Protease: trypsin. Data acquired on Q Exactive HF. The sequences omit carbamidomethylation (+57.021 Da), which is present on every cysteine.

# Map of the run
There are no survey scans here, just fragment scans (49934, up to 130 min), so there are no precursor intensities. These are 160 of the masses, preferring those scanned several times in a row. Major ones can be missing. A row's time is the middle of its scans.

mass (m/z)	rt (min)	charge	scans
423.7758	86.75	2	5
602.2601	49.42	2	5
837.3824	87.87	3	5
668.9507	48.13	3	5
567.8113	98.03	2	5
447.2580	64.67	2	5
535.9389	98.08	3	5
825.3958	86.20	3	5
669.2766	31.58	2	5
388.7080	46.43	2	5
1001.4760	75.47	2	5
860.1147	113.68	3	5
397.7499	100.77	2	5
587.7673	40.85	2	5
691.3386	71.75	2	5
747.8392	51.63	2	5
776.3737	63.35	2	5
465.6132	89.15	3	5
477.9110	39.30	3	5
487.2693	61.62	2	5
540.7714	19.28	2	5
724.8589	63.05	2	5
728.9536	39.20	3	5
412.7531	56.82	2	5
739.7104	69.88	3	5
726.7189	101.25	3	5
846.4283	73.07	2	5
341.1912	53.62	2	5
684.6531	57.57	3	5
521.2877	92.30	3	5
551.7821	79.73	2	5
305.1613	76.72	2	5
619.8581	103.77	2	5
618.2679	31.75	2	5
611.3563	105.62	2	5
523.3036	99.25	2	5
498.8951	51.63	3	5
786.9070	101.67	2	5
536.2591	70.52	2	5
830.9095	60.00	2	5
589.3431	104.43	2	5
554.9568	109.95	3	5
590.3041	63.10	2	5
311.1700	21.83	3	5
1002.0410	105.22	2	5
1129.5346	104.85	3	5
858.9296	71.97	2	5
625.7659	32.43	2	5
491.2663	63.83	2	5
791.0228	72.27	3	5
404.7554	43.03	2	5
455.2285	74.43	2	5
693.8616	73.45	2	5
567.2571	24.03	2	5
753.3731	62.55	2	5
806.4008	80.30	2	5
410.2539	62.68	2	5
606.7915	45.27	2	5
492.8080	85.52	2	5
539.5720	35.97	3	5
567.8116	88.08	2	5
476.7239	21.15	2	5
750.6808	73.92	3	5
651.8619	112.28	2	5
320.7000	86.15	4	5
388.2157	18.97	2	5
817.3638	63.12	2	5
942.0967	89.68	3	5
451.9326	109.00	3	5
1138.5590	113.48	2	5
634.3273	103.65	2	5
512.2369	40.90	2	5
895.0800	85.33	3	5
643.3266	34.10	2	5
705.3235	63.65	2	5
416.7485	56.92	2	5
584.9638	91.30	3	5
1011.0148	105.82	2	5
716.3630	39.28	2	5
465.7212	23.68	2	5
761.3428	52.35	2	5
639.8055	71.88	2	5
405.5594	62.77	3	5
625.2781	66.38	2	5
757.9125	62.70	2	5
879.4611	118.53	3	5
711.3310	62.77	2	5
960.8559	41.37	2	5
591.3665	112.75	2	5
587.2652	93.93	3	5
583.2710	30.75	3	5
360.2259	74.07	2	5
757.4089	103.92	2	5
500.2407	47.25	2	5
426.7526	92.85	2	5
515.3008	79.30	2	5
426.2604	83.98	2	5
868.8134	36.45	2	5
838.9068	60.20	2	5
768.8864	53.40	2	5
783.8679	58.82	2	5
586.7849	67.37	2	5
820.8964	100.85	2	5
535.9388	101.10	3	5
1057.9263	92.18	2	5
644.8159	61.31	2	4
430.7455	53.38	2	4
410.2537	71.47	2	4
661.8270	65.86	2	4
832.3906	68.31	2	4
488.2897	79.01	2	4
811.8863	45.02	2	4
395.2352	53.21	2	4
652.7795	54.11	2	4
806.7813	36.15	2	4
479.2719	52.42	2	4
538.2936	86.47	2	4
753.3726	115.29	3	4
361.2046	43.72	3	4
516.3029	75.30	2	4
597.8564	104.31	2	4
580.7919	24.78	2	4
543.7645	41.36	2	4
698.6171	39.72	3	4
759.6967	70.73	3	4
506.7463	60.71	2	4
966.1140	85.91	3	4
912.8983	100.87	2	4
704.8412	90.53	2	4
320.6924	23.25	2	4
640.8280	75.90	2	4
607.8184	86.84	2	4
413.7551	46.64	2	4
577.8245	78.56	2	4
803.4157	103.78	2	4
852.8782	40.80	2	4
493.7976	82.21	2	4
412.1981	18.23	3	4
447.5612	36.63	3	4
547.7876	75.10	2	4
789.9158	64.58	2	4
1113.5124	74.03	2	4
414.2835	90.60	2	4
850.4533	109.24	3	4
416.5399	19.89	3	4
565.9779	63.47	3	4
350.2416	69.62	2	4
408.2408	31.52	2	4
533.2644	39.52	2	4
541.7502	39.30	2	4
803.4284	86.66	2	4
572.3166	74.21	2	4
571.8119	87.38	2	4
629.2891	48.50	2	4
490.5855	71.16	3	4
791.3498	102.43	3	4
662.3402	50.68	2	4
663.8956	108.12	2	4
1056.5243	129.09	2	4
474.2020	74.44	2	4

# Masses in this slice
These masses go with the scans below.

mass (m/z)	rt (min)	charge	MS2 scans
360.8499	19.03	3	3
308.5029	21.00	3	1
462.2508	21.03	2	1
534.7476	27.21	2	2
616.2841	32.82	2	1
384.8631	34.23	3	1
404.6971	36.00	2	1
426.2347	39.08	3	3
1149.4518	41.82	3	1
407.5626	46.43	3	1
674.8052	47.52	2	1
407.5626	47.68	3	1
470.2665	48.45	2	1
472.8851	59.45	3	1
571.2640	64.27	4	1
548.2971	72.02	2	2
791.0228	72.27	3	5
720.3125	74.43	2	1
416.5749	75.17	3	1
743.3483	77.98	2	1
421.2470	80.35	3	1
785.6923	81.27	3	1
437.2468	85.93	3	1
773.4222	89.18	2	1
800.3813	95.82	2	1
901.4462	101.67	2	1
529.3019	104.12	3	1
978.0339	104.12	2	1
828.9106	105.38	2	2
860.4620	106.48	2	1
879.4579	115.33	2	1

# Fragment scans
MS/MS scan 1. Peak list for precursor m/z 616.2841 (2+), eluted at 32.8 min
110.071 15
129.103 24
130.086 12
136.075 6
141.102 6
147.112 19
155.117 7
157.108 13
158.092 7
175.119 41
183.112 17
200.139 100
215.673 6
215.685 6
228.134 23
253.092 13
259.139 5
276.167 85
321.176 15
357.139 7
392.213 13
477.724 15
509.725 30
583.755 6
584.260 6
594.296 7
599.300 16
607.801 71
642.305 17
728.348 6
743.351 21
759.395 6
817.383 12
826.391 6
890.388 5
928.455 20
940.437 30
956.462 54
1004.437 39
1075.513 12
Marked peaks: y1 (147.112), y3 (321.176), y4 (392.213), y6 (642.305), y7 (743.351), y8 (890.388), y9 (1004.437), b2 (228.134), y1-H2O (129.103), y1-NH3 (130.086), y8-CH4SO (826.391), y9-CH4SO (940.437), a2 (200.139), imm Y (136.075)
Ranking:
  NINM[+15.9949]TSYASSK (prob. 0.99)
Further peaks fit a co-eluting peptide: RGCVGPTVETR [z=2] - y1 (175.119), y2 (276.167), b7 (728.348), y7 (759.395), b9 (956.462), y10 (1075.513)

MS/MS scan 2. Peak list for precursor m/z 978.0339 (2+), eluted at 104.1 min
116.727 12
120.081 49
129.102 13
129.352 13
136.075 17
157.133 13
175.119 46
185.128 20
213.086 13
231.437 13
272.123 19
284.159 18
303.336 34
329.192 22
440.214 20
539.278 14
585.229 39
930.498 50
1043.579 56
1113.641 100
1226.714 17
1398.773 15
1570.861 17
Marked peaks: y1 (175.119), y3 (329.192), y10 (1113.641), y11 (1226.714), y13 (1398.773), y15 (1570.861), b2 (185.128), b6-H2O (539.278), a2 (157.133), AEA internal (272.123), imm Y (136.075)
Ranking:
  AIAEATGDLPVVLYNVPGR (prob. 0.90)

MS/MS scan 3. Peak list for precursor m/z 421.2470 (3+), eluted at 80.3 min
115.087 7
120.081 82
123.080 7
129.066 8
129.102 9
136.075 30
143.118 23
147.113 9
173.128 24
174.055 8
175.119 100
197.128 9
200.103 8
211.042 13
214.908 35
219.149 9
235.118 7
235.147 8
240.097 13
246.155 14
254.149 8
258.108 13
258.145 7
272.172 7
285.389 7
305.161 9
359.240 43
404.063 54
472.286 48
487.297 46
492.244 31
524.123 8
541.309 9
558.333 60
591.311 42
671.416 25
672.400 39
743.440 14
Marked peaks: y1 (175.119), y2 (246.155), y3 (359.240), y4 (487.297), y5 (558.333), y6 (671.416), b2 (258.145), b4 (492.244), b5 (591.311), y5-NH3 (541.309), AQ internal (200.103), imm Y (136.075)
Ranking:
  KEYAVLAQLAR (prob. 0.99)

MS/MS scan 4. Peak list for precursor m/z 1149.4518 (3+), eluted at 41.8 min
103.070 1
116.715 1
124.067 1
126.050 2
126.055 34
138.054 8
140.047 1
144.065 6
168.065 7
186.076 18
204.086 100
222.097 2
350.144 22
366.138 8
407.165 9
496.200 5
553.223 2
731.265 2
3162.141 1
Marked peaks: no assignments
Ranking: no reliable match

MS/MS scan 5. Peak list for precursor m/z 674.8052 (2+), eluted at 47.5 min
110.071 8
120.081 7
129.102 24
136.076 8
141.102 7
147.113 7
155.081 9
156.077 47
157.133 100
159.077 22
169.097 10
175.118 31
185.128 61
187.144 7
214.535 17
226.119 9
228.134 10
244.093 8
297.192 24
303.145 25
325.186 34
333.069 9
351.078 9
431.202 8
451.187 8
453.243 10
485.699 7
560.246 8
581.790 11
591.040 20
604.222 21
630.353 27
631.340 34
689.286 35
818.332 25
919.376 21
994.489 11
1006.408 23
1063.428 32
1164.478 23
Marked peaks: y1 (156.077), y2 (303.145), y3 (431.202), y4 (560.246), y5 (689.286), y6 (818.332), y7 (919.376), y8 (1006.408), y9 (1063.428), y10 (1164.478), b2 (185.128), y7-H2O^2+ (451.187), b4-H2O (325.186), a2 (157.133), TG internal (159.077), imm H (110.071), imm F (120.081)
Ranking:
  ALTGSTEEEQFH (prob. 0.99)

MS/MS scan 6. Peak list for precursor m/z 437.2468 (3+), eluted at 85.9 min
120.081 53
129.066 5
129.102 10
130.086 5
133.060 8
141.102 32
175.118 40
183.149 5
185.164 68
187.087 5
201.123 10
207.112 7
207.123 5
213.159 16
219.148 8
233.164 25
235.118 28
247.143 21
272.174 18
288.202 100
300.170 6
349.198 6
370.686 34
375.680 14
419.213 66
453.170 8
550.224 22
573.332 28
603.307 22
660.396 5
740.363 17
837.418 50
Marked peaks: y1 (175.118), y2 (288.202), y5 (603.307), y6 (740.363), y6^2+ (370.686), y7 (837.418), y7^2+ (419.213), b2 (213.159), a2 (185.164), PH-CO internal (207.123), VF-CO internal (219.148), PH internal (235.118), VF internal (247.143), HEAD internal (453.170), PHEAD internal (550.224), imm F (120.081)
Ranking:
  IVFLPHEADLR (prob. 0.99)

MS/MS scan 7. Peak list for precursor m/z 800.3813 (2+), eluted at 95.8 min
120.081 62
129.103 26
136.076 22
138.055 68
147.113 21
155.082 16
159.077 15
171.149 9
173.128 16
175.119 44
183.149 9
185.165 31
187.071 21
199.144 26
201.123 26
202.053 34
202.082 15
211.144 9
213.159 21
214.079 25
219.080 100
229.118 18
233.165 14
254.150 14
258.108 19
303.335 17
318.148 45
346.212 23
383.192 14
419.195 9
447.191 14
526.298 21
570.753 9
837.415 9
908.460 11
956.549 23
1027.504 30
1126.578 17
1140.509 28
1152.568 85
Marked peaks: y1 (147.113), y8 (837.415), y11 (1152.568), b2 (219.080), b3 (318.148), b4 (447.191), y1-H2O (129.103), b2-CH4SO (155.082), b3-CH4SO (254.150), b4-CH4SO (383.192), a4 (419.195), imm F (120.081)
Ranking:
  AM[+15.9949]VEPFADFAQAASK selected as M+1 (prob. 0.90)

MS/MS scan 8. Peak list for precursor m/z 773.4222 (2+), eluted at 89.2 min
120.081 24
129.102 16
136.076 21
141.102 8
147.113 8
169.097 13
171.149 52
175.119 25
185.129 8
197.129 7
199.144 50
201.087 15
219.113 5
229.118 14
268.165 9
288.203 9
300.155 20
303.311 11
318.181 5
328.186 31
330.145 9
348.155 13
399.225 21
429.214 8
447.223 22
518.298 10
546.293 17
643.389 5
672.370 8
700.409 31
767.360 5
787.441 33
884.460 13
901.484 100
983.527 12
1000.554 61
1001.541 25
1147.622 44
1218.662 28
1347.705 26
Marked peaks: y1 (175.119), y2 (288.203), y6 (643.389), y7 (700.409), y8 (787.441), y9 (901.484), y10 (1000.554), y11 (1147.622), y12 (1218.662), y13 (1347.705), b2 (199.144), b3 (328.186), b4 (399.225), b5 (546.293), y9-NH3 (884.460), y10-NH3 (983.527), a2 (171.149), a5 (518.298), AI internal (185.129), EA internal (201.087), AF internal (219.113), VE internal (229.118), VEA internal (300.155), AFV internal (318.181), EAF-H2O internal (330.145), EAF internal (348.155), VEAF internal (447.223), imm F (120.081)
Ranking:
  VVEAFVNSGGNAILR (prob. 0.99)

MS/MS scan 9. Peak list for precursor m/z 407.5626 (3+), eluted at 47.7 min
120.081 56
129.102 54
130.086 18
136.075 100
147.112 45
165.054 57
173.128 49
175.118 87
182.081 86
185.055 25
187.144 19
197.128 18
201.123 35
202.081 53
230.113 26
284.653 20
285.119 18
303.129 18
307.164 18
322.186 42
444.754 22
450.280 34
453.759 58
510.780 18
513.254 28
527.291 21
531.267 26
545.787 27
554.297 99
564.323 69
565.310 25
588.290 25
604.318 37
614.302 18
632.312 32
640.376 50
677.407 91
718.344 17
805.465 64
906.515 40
Marked peaks: y1 (175.118), y2 (322.186), y3 (450.280), y4 (564.323), y5 (677.407), y6 (805.465), y7 (906.515), y7^2+ (453.759), y8^2+ (510.780), y9^2+ (554.297), b2 (201.123), y7-H2O^2+ (444.754), y9-NH3^2+ (545.787), a2 (173.128), SN internal (202.081), TQ internal (230.113), SNT-H2O internal (285.119), SNT internal (303.129), imm F (120.081)
Ranking:
  ISNTQLNKFR (prob. 0.99)

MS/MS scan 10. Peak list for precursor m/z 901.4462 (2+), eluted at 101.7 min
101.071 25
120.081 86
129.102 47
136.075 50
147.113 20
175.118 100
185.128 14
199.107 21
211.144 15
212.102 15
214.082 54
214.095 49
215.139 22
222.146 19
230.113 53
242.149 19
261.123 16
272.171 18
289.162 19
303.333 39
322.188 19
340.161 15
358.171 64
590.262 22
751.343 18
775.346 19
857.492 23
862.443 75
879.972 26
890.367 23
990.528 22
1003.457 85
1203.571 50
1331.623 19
Marked peaks: y1 (175.118), y2 (289.162), y4 (590.262), y6 (775.346), y7 (890.367), y8 (1003.457), y10 (1203.571), y11 (1331.623), b2 (230.113), b3 (358.171), b2-H2O (212.102), b3-H2O (340.161), QL internal (242.149), imm Q (101.071)
Ranking:
  TQQLQSIIDNAWDNR (prob. 0.99)

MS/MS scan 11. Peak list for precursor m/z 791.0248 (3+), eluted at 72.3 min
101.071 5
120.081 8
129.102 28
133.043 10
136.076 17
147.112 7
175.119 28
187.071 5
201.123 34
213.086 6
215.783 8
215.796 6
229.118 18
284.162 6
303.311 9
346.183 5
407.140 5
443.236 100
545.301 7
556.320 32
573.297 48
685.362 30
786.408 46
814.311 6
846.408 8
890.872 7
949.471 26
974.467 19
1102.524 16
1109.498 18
Marked peaks: y1 (175.119), y4 (346.183), y5 (443.236), y6 (556.320), y7 (685.362), y8 (786.408), y9 (949.471), y10 (1109.498), b2 (229.118), b5 (573.297), b7 (846.408), b8 (974.467), b9 (1102.524), y15-H2O^2+ (890.872), a2 (201.123), a5 (545.301), imm Q (101.071), imm C(cam) (133.043), imm Y (136.076)
Ranking:
  DLTSRW[+15.9949]AQQCCYTEIPGGGR (prob. 0.70)

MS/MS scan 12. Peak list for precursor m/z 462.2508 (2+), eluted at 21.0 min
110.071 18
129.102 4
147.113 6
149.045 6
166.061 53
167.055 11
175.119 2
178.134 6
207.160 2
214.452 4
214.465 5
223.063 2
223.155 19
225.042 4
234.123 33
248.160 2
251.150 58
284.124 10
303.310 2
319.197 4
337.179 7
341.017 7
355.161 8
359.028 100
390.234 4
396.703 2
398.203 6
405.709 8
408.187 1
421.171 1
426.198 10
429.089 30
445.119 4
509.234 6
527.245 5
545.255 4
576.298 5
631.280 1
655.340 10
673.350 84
Marked peaks: y1 (147.113), y2 (248.160), y3 (319.197), y4 (390.234), y6 (576.298), y7 (673.350), y7^2+ (337.179), y8^2+ (405.709), b2 (251.150), y1-H2O (129.102), y7-H2O (655.340), y8-H2O^2+ (396.703), a2 (223.155), PGE internal (284.124), PGEA internal (355.161), PGEAA internal (426.198), PGEAAT internal (527.245), imm H (110.071)
Ranking:
  IHPGEAATK (prob. 0.99)

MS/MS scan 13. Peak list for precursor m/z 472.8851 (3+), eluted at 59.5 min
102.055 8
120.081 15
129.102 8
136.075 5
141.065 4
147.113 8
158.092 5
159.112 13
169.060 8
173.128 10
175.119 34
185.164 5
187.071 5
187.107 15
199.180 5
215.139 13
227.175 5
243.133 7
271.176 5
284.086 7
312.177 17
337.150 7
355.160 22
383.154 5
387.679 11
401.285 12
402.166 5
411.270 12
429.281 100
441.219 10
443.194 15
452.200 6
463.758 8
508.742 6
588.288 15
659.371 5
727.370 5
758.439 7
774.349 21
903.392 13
Marked peaks: y1 (175.119), y2 (312.177), y3 (441.219), y4 (588.288), y6 (774.349), y6^2+ (387.679), y7 (903.392), y7^2+ (452.200), y8^2+ (508.742), b2 (187.071), y1-NH3 (158.092), y7-H2O^2+ (443.194), b2-H2O (169.060), b3-H2O (284.086), b4-H2O (383.154), a1 (102.055), IE-CO internal (215.139), IE internal (243.133), imm F (120.081)
Ranking:
  EGDVIEGEFEHR (prob. 0.99)

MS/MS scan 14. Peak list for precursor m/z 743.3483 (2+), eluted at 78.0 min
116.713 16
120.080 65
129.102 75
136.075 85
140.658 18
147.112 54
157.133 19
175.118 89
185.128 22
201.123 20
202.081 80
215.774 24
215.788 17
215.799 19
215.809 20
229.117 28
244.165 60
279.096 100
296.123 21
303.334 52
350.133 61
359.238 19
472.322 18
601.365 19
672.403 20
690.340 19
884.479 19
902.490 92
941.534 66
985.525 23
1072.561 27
Marked peaks: y1 (175.118), y3 (359.238), y4 (472.322), y5 (601.365), y6 (672.403), y8 (902.490), b2 (279.096), b3 (350.133), y8-H2O (884.479), y9-CH4SO (985.525), y10-CH4SO (1072.561), LA-CO internal (157.133), LA internal (185.128), imm Y (136.075)
Ranking:
  YDASM[+15.9949]TEAELLAR (prob. 0.99)

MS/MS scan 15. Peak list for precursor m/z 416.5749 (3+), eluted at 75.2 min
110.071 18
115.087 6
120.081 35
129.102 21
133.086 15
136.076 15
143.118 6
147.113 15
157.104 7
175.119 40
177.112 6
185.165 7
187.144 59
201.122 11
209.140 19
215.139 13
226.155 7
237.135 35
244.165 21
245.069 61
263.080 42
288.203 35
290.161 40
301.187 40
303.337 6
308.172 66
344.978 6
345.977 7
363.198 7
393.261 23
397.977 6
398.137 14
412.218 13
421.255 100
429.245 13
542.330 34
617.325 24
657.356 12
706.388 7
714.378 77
Marked peaks: y1 (147.113), y2 (244.165), y3 (301.187), y4 (429.245), y5 (542.330), y6 (657.356), y7 (714.378), b2 (237.135), b3 (308.172), b4 (421.255), b7 (706.388), y1-H2O (129.102), y2-H2O (226.155), y4-NH3 (412.218), b3-H2O (290.161), a2 (209.140), a4 (393.261), imm H (110.071)
Ranking:
  HVAILGDLQGPK (prob. 0.99)

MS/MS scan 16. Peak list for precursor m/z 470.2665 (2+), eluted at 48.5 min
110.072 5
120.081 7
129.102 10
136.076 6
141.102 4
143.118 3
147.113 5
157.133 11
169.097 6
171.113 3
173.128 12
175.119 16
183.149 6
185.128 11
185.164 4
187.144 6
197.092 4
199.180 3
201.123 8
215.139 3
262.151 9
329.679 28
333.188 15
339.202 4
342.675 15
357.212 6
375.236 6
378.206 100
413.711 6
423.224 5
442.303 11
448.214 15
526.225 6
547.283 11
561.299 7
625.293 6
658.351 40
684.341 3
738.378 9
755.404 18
Marked peaks: y1 (175.119), y3 (333.188), y4 (448.214), y5 (561.299), y6 (658.351), y6^2+ (329.679), y7 (755.404), y7^2+ (378.206), b2 (185.128), y7-NH3 (738.378), a2 (157.133), AP-CO internal (141.102), AP internal (169.097), PPID internal (423.224)
Ranking:
  IAPPIDGTR (prob. 0.99)

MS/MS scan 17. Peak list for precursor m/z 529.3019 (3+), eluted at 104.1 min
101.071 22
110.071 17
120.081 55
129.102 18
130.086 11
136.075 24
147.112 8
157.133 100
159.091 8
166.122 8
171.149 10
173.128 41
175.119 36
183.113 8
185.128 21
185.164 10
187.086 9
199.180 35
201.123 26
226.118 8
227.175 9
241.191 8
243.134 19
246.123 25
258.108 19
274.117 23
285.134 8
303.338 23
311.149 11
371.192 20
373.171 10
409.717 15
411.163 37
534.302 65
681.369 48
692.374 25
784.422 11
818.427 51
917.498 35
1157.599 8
Marked peaks: y1 (175.119), y4 (534.302), y5 (681.369), y6 (818.427), y6^2+ (409.717), y7 (917.498), b2 (185.128), y11-NH3^2+ (692.374), a2 (157.133), LI-CO internal (199.180), LI internal (227.175), EL internal (243.134), QE internal (258.108), HF internal (285.134), LQE internal (371.192), imm Q (101.071), imm H (110.071), imm F (120.081), imm Y (136.075)
Ranking:
  ALQELIVHFPVYR selected as M+1 (prob. 0.99)

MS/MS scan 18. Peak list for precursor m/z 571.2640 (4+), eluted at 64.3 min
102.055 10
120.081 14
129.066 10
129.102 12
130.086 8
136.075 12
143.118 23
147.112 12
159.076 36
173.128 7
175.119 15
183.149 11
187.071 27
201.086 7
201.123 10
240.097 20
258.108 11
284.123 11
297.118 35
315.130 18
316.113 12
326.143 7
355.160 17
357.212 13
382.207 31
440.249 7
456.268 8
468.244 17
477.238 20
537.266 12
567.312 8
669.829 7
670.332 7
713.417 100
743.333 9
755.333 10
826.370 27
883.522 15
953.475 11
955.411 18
Marked peaks: y1 (147.112), y12^2+ (669.829), b2 (201.123), y1-H2O (129.102), y1-NH3 (130.086), a2 (173.128), imm E (102.055), imm F (120.081), imm Y (136.075), y12^2+ iso1 (670.332)
Ranking:
  LSGM[+15.9949]YTM[+15.9949]GASEFHVNVGHANK (prob. 0.60)

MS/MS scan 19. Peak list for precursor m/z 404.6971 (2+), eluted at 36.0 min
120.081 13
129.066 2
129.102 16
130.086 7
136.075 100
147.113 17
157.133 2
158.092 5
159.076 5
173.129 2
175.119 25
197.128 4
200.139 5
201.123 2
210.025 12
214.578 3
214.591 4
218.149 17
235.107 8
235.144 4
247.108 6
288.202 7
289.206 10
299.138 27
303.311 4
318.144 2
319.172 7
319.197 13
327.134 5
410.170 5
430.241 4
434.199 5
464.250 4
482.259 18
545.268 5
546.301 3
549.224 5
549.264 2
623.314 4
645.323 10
Marked peaks: no assignments
Ranking: unidentified

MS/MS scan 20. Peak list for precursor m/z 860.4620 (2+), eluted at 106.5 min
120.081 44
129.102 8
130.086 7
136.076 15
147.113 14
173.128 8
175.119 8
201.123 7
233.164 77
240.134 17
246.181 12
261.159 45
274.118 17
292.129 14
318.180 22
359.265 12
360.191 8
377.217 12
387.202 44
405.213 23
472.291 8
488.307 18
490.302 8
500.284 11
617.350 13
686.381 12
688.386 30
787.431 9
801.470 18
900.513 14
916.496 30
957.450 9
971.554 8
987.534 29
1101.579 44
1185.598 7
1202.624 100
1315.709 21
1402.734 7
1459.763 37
Marked peaks: y1 (147.113), y2 (246.181), y3 (359.265), y4 (488.307), y5 (617.350), y6 (688.386), y7 (801.470), y8 (916.496), y9 (987.534), y10 (1101.579), y11 (1202.624), y12 (1315.709), y13 (1402.734), y14 (1459.763), b2 (261.159), b3 (318.180), b4 (405.213), y1-H2O (129.102), y1-NH3 (130.086), y11-NH3 (1185.598), b4-H2O (387.202), b5-H2O (500.284), a2 (233.164), a4 (377.217), SI-CO internal (173.128), SI internal (201.123), FGS-H2O internal (274.118), FGS internal (292.129), imm F (120.081)
Ranking:
  LFGSITNADIAEELVK (prob. 0.99)

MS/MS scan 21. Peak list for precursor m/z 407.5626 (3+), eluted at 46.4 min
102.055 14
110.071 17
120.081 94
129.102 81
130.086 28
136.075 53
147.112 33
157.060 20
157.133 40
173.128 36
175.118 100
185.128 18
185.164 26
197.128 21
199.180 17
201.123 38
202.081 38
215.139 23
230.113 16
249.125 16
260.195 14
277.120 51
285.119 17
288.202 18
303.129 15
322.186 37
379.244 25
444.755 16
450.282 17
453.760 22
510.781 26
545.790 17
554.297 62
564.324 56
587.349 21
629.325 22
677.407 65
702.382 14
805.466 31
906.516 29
The same precursor as scan 9. Shared peaks include that scan's y3, y4, y5, y6, y7, y7^2+, y8^2+ and y9^2+.
Marked peaks: y1 (175.118), y2 (322.186), y3 (450.282), y4 (564.324), y5 (677.407), y6 (805.466), y7 (906.516), y7^2+ (453.760), y8^2+ (510.781), y9^2+ (554.297), b2 (201.123), y7-H2O^2+ (444.755), y9-NH3^2+ (545.790), a2 (173.128), SN internal (202.081), TQ internal (230.113), SNT-H2O internal (285.119), SNT internal (303.129), imm F (120.081)
Ranking:
  ISNTQLNKFR (prob. 0.99)

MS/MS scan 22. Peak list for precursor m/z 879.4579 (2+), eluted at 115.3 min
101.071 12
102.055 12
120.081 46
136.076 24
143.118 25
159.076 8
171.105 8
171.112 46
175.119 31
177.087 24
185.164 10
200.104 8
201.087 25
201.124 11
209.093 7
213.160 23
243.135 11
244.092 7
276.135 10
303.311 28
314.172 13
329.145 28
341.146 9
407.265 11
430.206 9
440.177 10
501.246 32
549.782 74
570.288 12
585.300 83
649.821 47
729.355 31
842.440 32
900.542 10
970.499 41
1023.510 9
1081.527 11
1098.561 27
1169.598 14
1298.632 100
Marked peaks: y2 (177.087), b3 (276.135), b5 (430.206), b6 (501.246), b8 (729.355), b9 (842.440), b10 (970.499), b11 (1098.561), b12 (1169.598), b13 (1298.632), y2-H2O (159.076), b11-NH3 (1081.527), GAD internal (244.092), AEL internal (314.172), QAE internal (329.145), PGAD internal (341.146), imm Q (101.071), imm E (102.055), imm F (120.081)
Ranking:
  AFGPGADILQQAELAVAS (prob. 0.99)

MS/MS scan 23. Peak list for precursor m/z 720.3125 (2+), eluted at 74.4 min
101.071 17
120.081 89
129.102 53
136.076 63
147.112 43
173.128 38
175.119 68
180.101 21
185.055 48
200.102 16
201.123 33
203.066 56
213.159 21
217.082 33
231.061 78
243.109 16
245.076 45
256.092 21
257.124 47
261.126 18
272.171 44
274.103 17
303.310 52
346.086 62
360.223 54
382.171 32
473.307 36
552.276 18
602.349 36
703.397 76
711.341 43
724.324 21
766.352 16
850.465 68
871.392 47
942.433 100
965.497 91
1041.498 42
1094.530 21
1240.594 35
Marked peaks: y1 (147.112), y4 (360.223), y5 (473.307), y6 (602.349), y7 (703.397), y8 (850.465), y9 (965.497), y10 (1094.530), b2 (231.061), b3 (346.086), y1-H2O (129.102), a2 (203.066), DE-CO internal (217.082), DE internal (245.076), imm F (120.081)
Ranking:
  DDDEDFTELGGVK (prob. 0.99)

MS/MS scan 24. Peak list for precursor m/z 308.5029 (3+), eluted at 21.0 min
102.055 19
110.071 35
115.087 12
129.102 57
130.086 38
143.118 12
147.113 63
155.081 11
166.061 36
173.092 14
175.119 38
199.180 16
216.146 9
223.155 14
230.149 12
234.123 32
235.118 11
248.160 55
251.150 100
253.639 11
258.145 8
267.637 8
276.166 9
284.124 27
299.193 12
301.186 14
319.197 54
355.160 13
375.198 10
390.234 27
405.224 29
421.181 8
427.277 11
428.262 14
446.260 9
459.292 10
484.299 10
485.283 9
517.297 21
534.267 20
Same neutral mass as scan 12, at another charge and at about the same time. Recurring here: scan 12's b2, y1, y2, y3 and y4.
Marked peaks: y1 (147.113), y2 (248.160), y3 (319.197), y4 (390.234), b2 (251.150), b4 (405.224), b5 (534.267), b5^2+ (267.637), y1-H2O (129.102), y1-NH3 (130.086), y2-H2O (230.149), y3-H2O (301.186), a2 (223.155), PG internal (155.081), AT internal (173.092), HP internal (235.118), PGE internal (284.124), PGEA internal (355.160), HPGE internal (421.181), imm E (102.055), imm H (110.071)
Ranking:
  IHPGEAATK (prob. 0.99)

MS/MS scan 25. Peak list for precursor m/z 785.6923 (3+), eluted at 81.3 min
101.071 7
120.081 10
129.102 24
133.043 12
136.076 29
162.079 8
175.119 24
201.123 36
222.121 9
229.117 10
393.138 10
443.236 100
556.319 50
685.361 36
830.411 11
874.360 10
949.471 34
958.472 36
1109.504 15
Marked peaks: y1 (175.119), y5 (443.236), y5^2+ (222.121), y6 (556.319), y7 (685.361), y9 (949.471), y10 (1109.504), b2 (229.117), b7 (830.411), b8 (958.472), a2 (201.123), imm Q (101.071), imm C(cam) (133.043), imm Y (136.076)
Ranking:
  DLTSRWAQQCCYTEIPGGGR (prob. 0.90)

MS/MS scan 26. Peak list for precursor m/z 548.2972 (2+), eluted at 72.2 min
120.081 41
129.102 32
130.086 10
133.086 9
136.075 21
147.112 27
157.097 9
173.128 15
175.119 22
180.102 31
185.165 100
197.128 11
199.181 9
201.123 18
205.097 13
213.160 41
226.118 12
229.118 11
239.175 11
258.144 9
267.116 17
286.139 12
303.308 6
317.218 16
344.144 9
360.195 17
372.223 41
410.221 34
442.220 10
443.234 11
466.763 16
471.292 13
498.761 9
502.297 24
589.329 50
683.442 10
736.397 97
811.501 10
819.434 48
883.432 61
Marked peaks: y1 (147.112), y3 (317.218), y5 (502.297), y6 (589.329), y7 (736.397), y8 (883.432), y8^2+ (442.220), y9^2+ (498.761), b2 (213.160), b3 (360.195), y1-H2O (129.102), y1-NH3 (130.086), y8-CH4SO (819.434), y8-CH4SO^2+ (410.221), y9-CH4SO^2+ (466.763), a2 (185.165), imm F (120.081)
Ranking:
  VLM[+15.9949]FSGQGLK (prob. 0.99)

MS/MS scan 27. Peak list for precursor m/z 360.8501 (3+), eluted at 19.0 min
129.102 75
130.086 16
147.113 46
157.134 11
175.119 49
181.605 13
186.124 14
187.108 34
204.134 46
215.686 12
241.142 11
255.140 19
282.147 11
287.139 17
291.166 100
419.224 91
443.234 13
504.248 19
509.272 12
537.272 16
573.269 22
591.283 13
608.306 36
Marked peaks: y1 (147.113), y2 (204.134), y3 (291.166), y4^2+ (181.605), y5 (419.224), b4 (504.248), b5 (591.283), y1-H2O (129.102), y1-NH3 (130.086), y2-H2O (186.124), y2-NH3 (187.108), b5-H2O (573.269), b5-H2O^2+ (287.139)
Ranking:
  KLM[+15.9949]DSAGASGK (prob. 0.99)

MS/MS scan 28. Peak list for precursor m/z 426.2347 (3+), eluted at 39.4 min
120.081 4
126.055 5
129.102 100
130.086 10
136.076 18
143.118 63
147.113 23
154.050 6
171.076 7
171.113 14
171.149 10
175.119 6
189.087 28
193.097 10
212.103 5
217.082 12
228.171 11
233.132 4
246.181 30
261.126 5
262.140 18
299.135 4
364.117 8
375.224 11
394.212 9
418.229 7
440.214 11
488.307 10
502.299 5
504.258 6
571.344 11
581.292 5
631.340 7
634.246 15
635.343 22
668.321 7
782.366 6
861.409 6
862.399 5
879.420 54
Marked peaks: no assignments
Ranking: unidentified

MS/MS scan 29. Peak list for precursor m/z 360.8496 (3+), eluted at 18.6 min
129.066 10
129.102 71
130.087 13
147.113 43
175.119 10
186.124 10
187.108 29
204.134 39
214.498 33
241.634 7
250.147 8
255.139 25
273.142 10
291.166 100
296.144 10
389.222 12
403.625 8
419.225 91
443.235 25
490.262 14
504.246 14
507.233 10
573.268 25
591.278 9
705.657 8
The same precursor as scan 27 and at about the same time. Recurring here: scan 27's b4, b5, y1, y2, y3 and y5.
Marked peaks: y1 (147.113), y2 (204.134), y3 (291.166), y5 (419.225), y6 (490.262), b3 (389.222), b4 (504.246), b5 (591.278), b5^2+ (296.144), y1-H2O (129.102), y1-NH3 (130.087), y2-H2O (186.124), y2-NH3 (187.108), b5-H2O (573.268), AG internal (129.066)
Ranking:
  KLM[+15.9949]DSAGASGK (prob. 0.99)

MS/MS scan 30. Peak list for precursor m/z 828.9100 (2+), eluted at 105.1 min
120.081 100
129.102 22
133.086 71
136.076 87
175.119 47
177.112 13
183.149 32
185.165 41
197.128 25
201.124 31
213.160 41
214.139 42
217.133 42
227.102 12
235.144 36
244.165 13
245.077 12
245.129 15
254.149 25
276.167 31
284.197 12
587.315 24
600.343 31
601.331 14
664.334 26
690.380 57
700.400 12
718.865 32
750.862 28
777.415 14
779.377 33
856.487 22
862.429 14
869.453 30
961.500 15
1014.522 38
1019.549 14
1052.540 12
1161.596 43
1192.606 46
Marked peaks: y6 (664.334), y7 (777.415), y9 (1052.540), y13^2+ (750.862), y14^2+ (779.377), b3 (254.149), y11-CH4SO (1192.606), y13-CH4SO^2+ (718.865), a2 (129.102), imm F (120.081)
Ranking:
  VGPFGM[+15.9949]FQIAADM[+15.9949]LK (prob. 0.90)

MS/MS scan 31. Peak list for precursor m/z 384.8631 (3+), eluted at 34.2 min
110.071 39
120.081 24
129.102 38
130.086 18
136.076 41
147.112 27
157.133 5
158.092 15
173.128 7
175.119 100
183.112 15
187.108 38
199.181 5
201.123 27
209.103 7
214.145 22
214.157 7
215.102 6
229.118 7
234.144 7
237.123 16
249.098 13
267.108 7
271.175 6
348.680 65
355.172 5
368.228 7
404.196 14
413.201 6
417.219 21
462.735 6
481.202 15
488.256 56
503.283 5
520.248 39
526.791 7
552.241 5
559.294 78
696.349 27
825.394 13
Marked peaks: y1 (175.119), y4 (417.219), y5 (488.256), y6 (559.294), y7 (696.349), y7^2+ (348.680), y8 (825.394), y8^2+ (413.201), y9^2+ (462.735), y10^2+ (520.248), b2 (229.118), y1-NH3 (158.092), y8-H2O^2+ (404.196), a2 (201.123), DV-CO internal (187.108), HA internal (209.103), DV internal (215.102), EH-H2O internal (249.098), EH internal (267.108), DVEH internal (481.202), imm H (110.071)
Ranking:
  IDVEHAAGQGR (prob. 0.99)

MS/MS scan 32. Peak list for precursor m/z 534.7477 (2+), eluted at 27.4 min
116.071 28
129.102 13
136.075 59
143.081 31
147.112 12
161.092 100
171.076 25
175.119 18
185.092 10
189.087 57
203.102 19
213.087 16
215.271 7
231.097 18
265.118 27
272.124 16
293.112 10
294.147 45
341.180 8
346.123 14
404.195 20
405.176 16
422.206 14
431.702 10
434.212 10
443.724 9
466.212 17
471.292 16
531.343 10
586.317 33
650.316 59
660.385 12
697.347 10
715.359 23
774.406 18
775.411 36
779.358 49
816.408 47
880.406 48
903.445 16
Marked peaks: y1 (147.112), y2 (294.147), y3 (422.206), y5 (650.316), y6 (779.358), y7 (880.406), b2 (189.087), y1-H2O (129.102), y3-H2O (404.195), y3-NH3 (405.176), y4-CH4SO (471.292), y5-CH4SO (586.317), y6-CH4SO (715.359), y7-CH4SO (816.408), y7-H2O^2+ (431.702), y8-CH4SO (903.445), b2-H2O (171.076), b3-H2O (272.124), a2 (161.092), TE-CO internal (203.102), TE-H2O internal (213.087), TE internal (231.097), TED internal (346.123)
Ranking:
  TSTEDLQM[+15.9949]K (prob. 0.99)

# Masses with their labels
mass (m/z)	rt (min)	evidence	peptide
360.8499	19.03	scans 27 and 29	KLM[+15.9949]DSAGASGK
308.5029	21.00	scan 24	IHPGEAATK
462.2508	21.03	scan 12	IHPGEAATK
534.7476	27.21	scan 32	TSTEDLQM[+15.9949]K
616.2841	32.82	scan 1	NINM[+15.9949]TSYASSK
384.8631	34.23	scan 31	IDVEHAAGQGR
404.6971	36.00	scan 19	unknown
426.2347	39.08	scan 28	unknown
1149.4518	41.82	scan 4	unknown
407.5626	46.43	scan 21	ISNTQLNKFR
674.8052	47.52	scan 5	ALTGSTEEEQFH
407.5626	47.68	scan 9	ISNTQLNKFR
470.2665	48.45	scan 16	IAPPIDGTR
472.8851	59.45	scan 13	EGDVIEGEFEHR
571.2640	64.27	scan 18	LSGM[+15.9949]YTM[+15.9949]GASEFHVNVGHANK (uncertain)
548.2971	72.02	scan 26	VLM[+15.9949]FSGQGLK
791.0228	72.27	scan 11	DLTSRW[+15.9949]AQQCCYTEIPGGGR (uncertain)
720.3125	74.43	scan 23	DDDEDFTELGGVK
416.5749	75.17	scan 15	HVAILGDLQGPK
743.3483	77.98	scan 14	YDASM[+15.9949]TEAELLAR
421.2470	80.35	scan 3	KEYAVLAQLAR
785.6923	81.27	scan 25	DLTSRWAQQCCYTEIPGGGR
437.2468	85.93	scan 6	IVFLPHEADLR
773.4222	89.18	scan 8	VVEAFVNSGGNAILR
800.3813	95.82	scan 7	AM[+15.9949]VEPFADFAQAASK selected as M+1
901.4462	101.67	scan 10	TQQLQSIIDNAWDNR
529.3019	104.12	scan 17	ALQELIVHFPVYR selected as M+1
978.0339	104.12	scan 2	AIAEATGDLPVVLYNVPGR
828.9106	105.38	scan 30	VGPFGM[+15.9949]FQIAADM[+15.9949]LK
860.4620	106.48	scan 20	LFGSITNADIAEELVK
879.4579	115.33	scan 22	AFGPGADILQQAELAVAS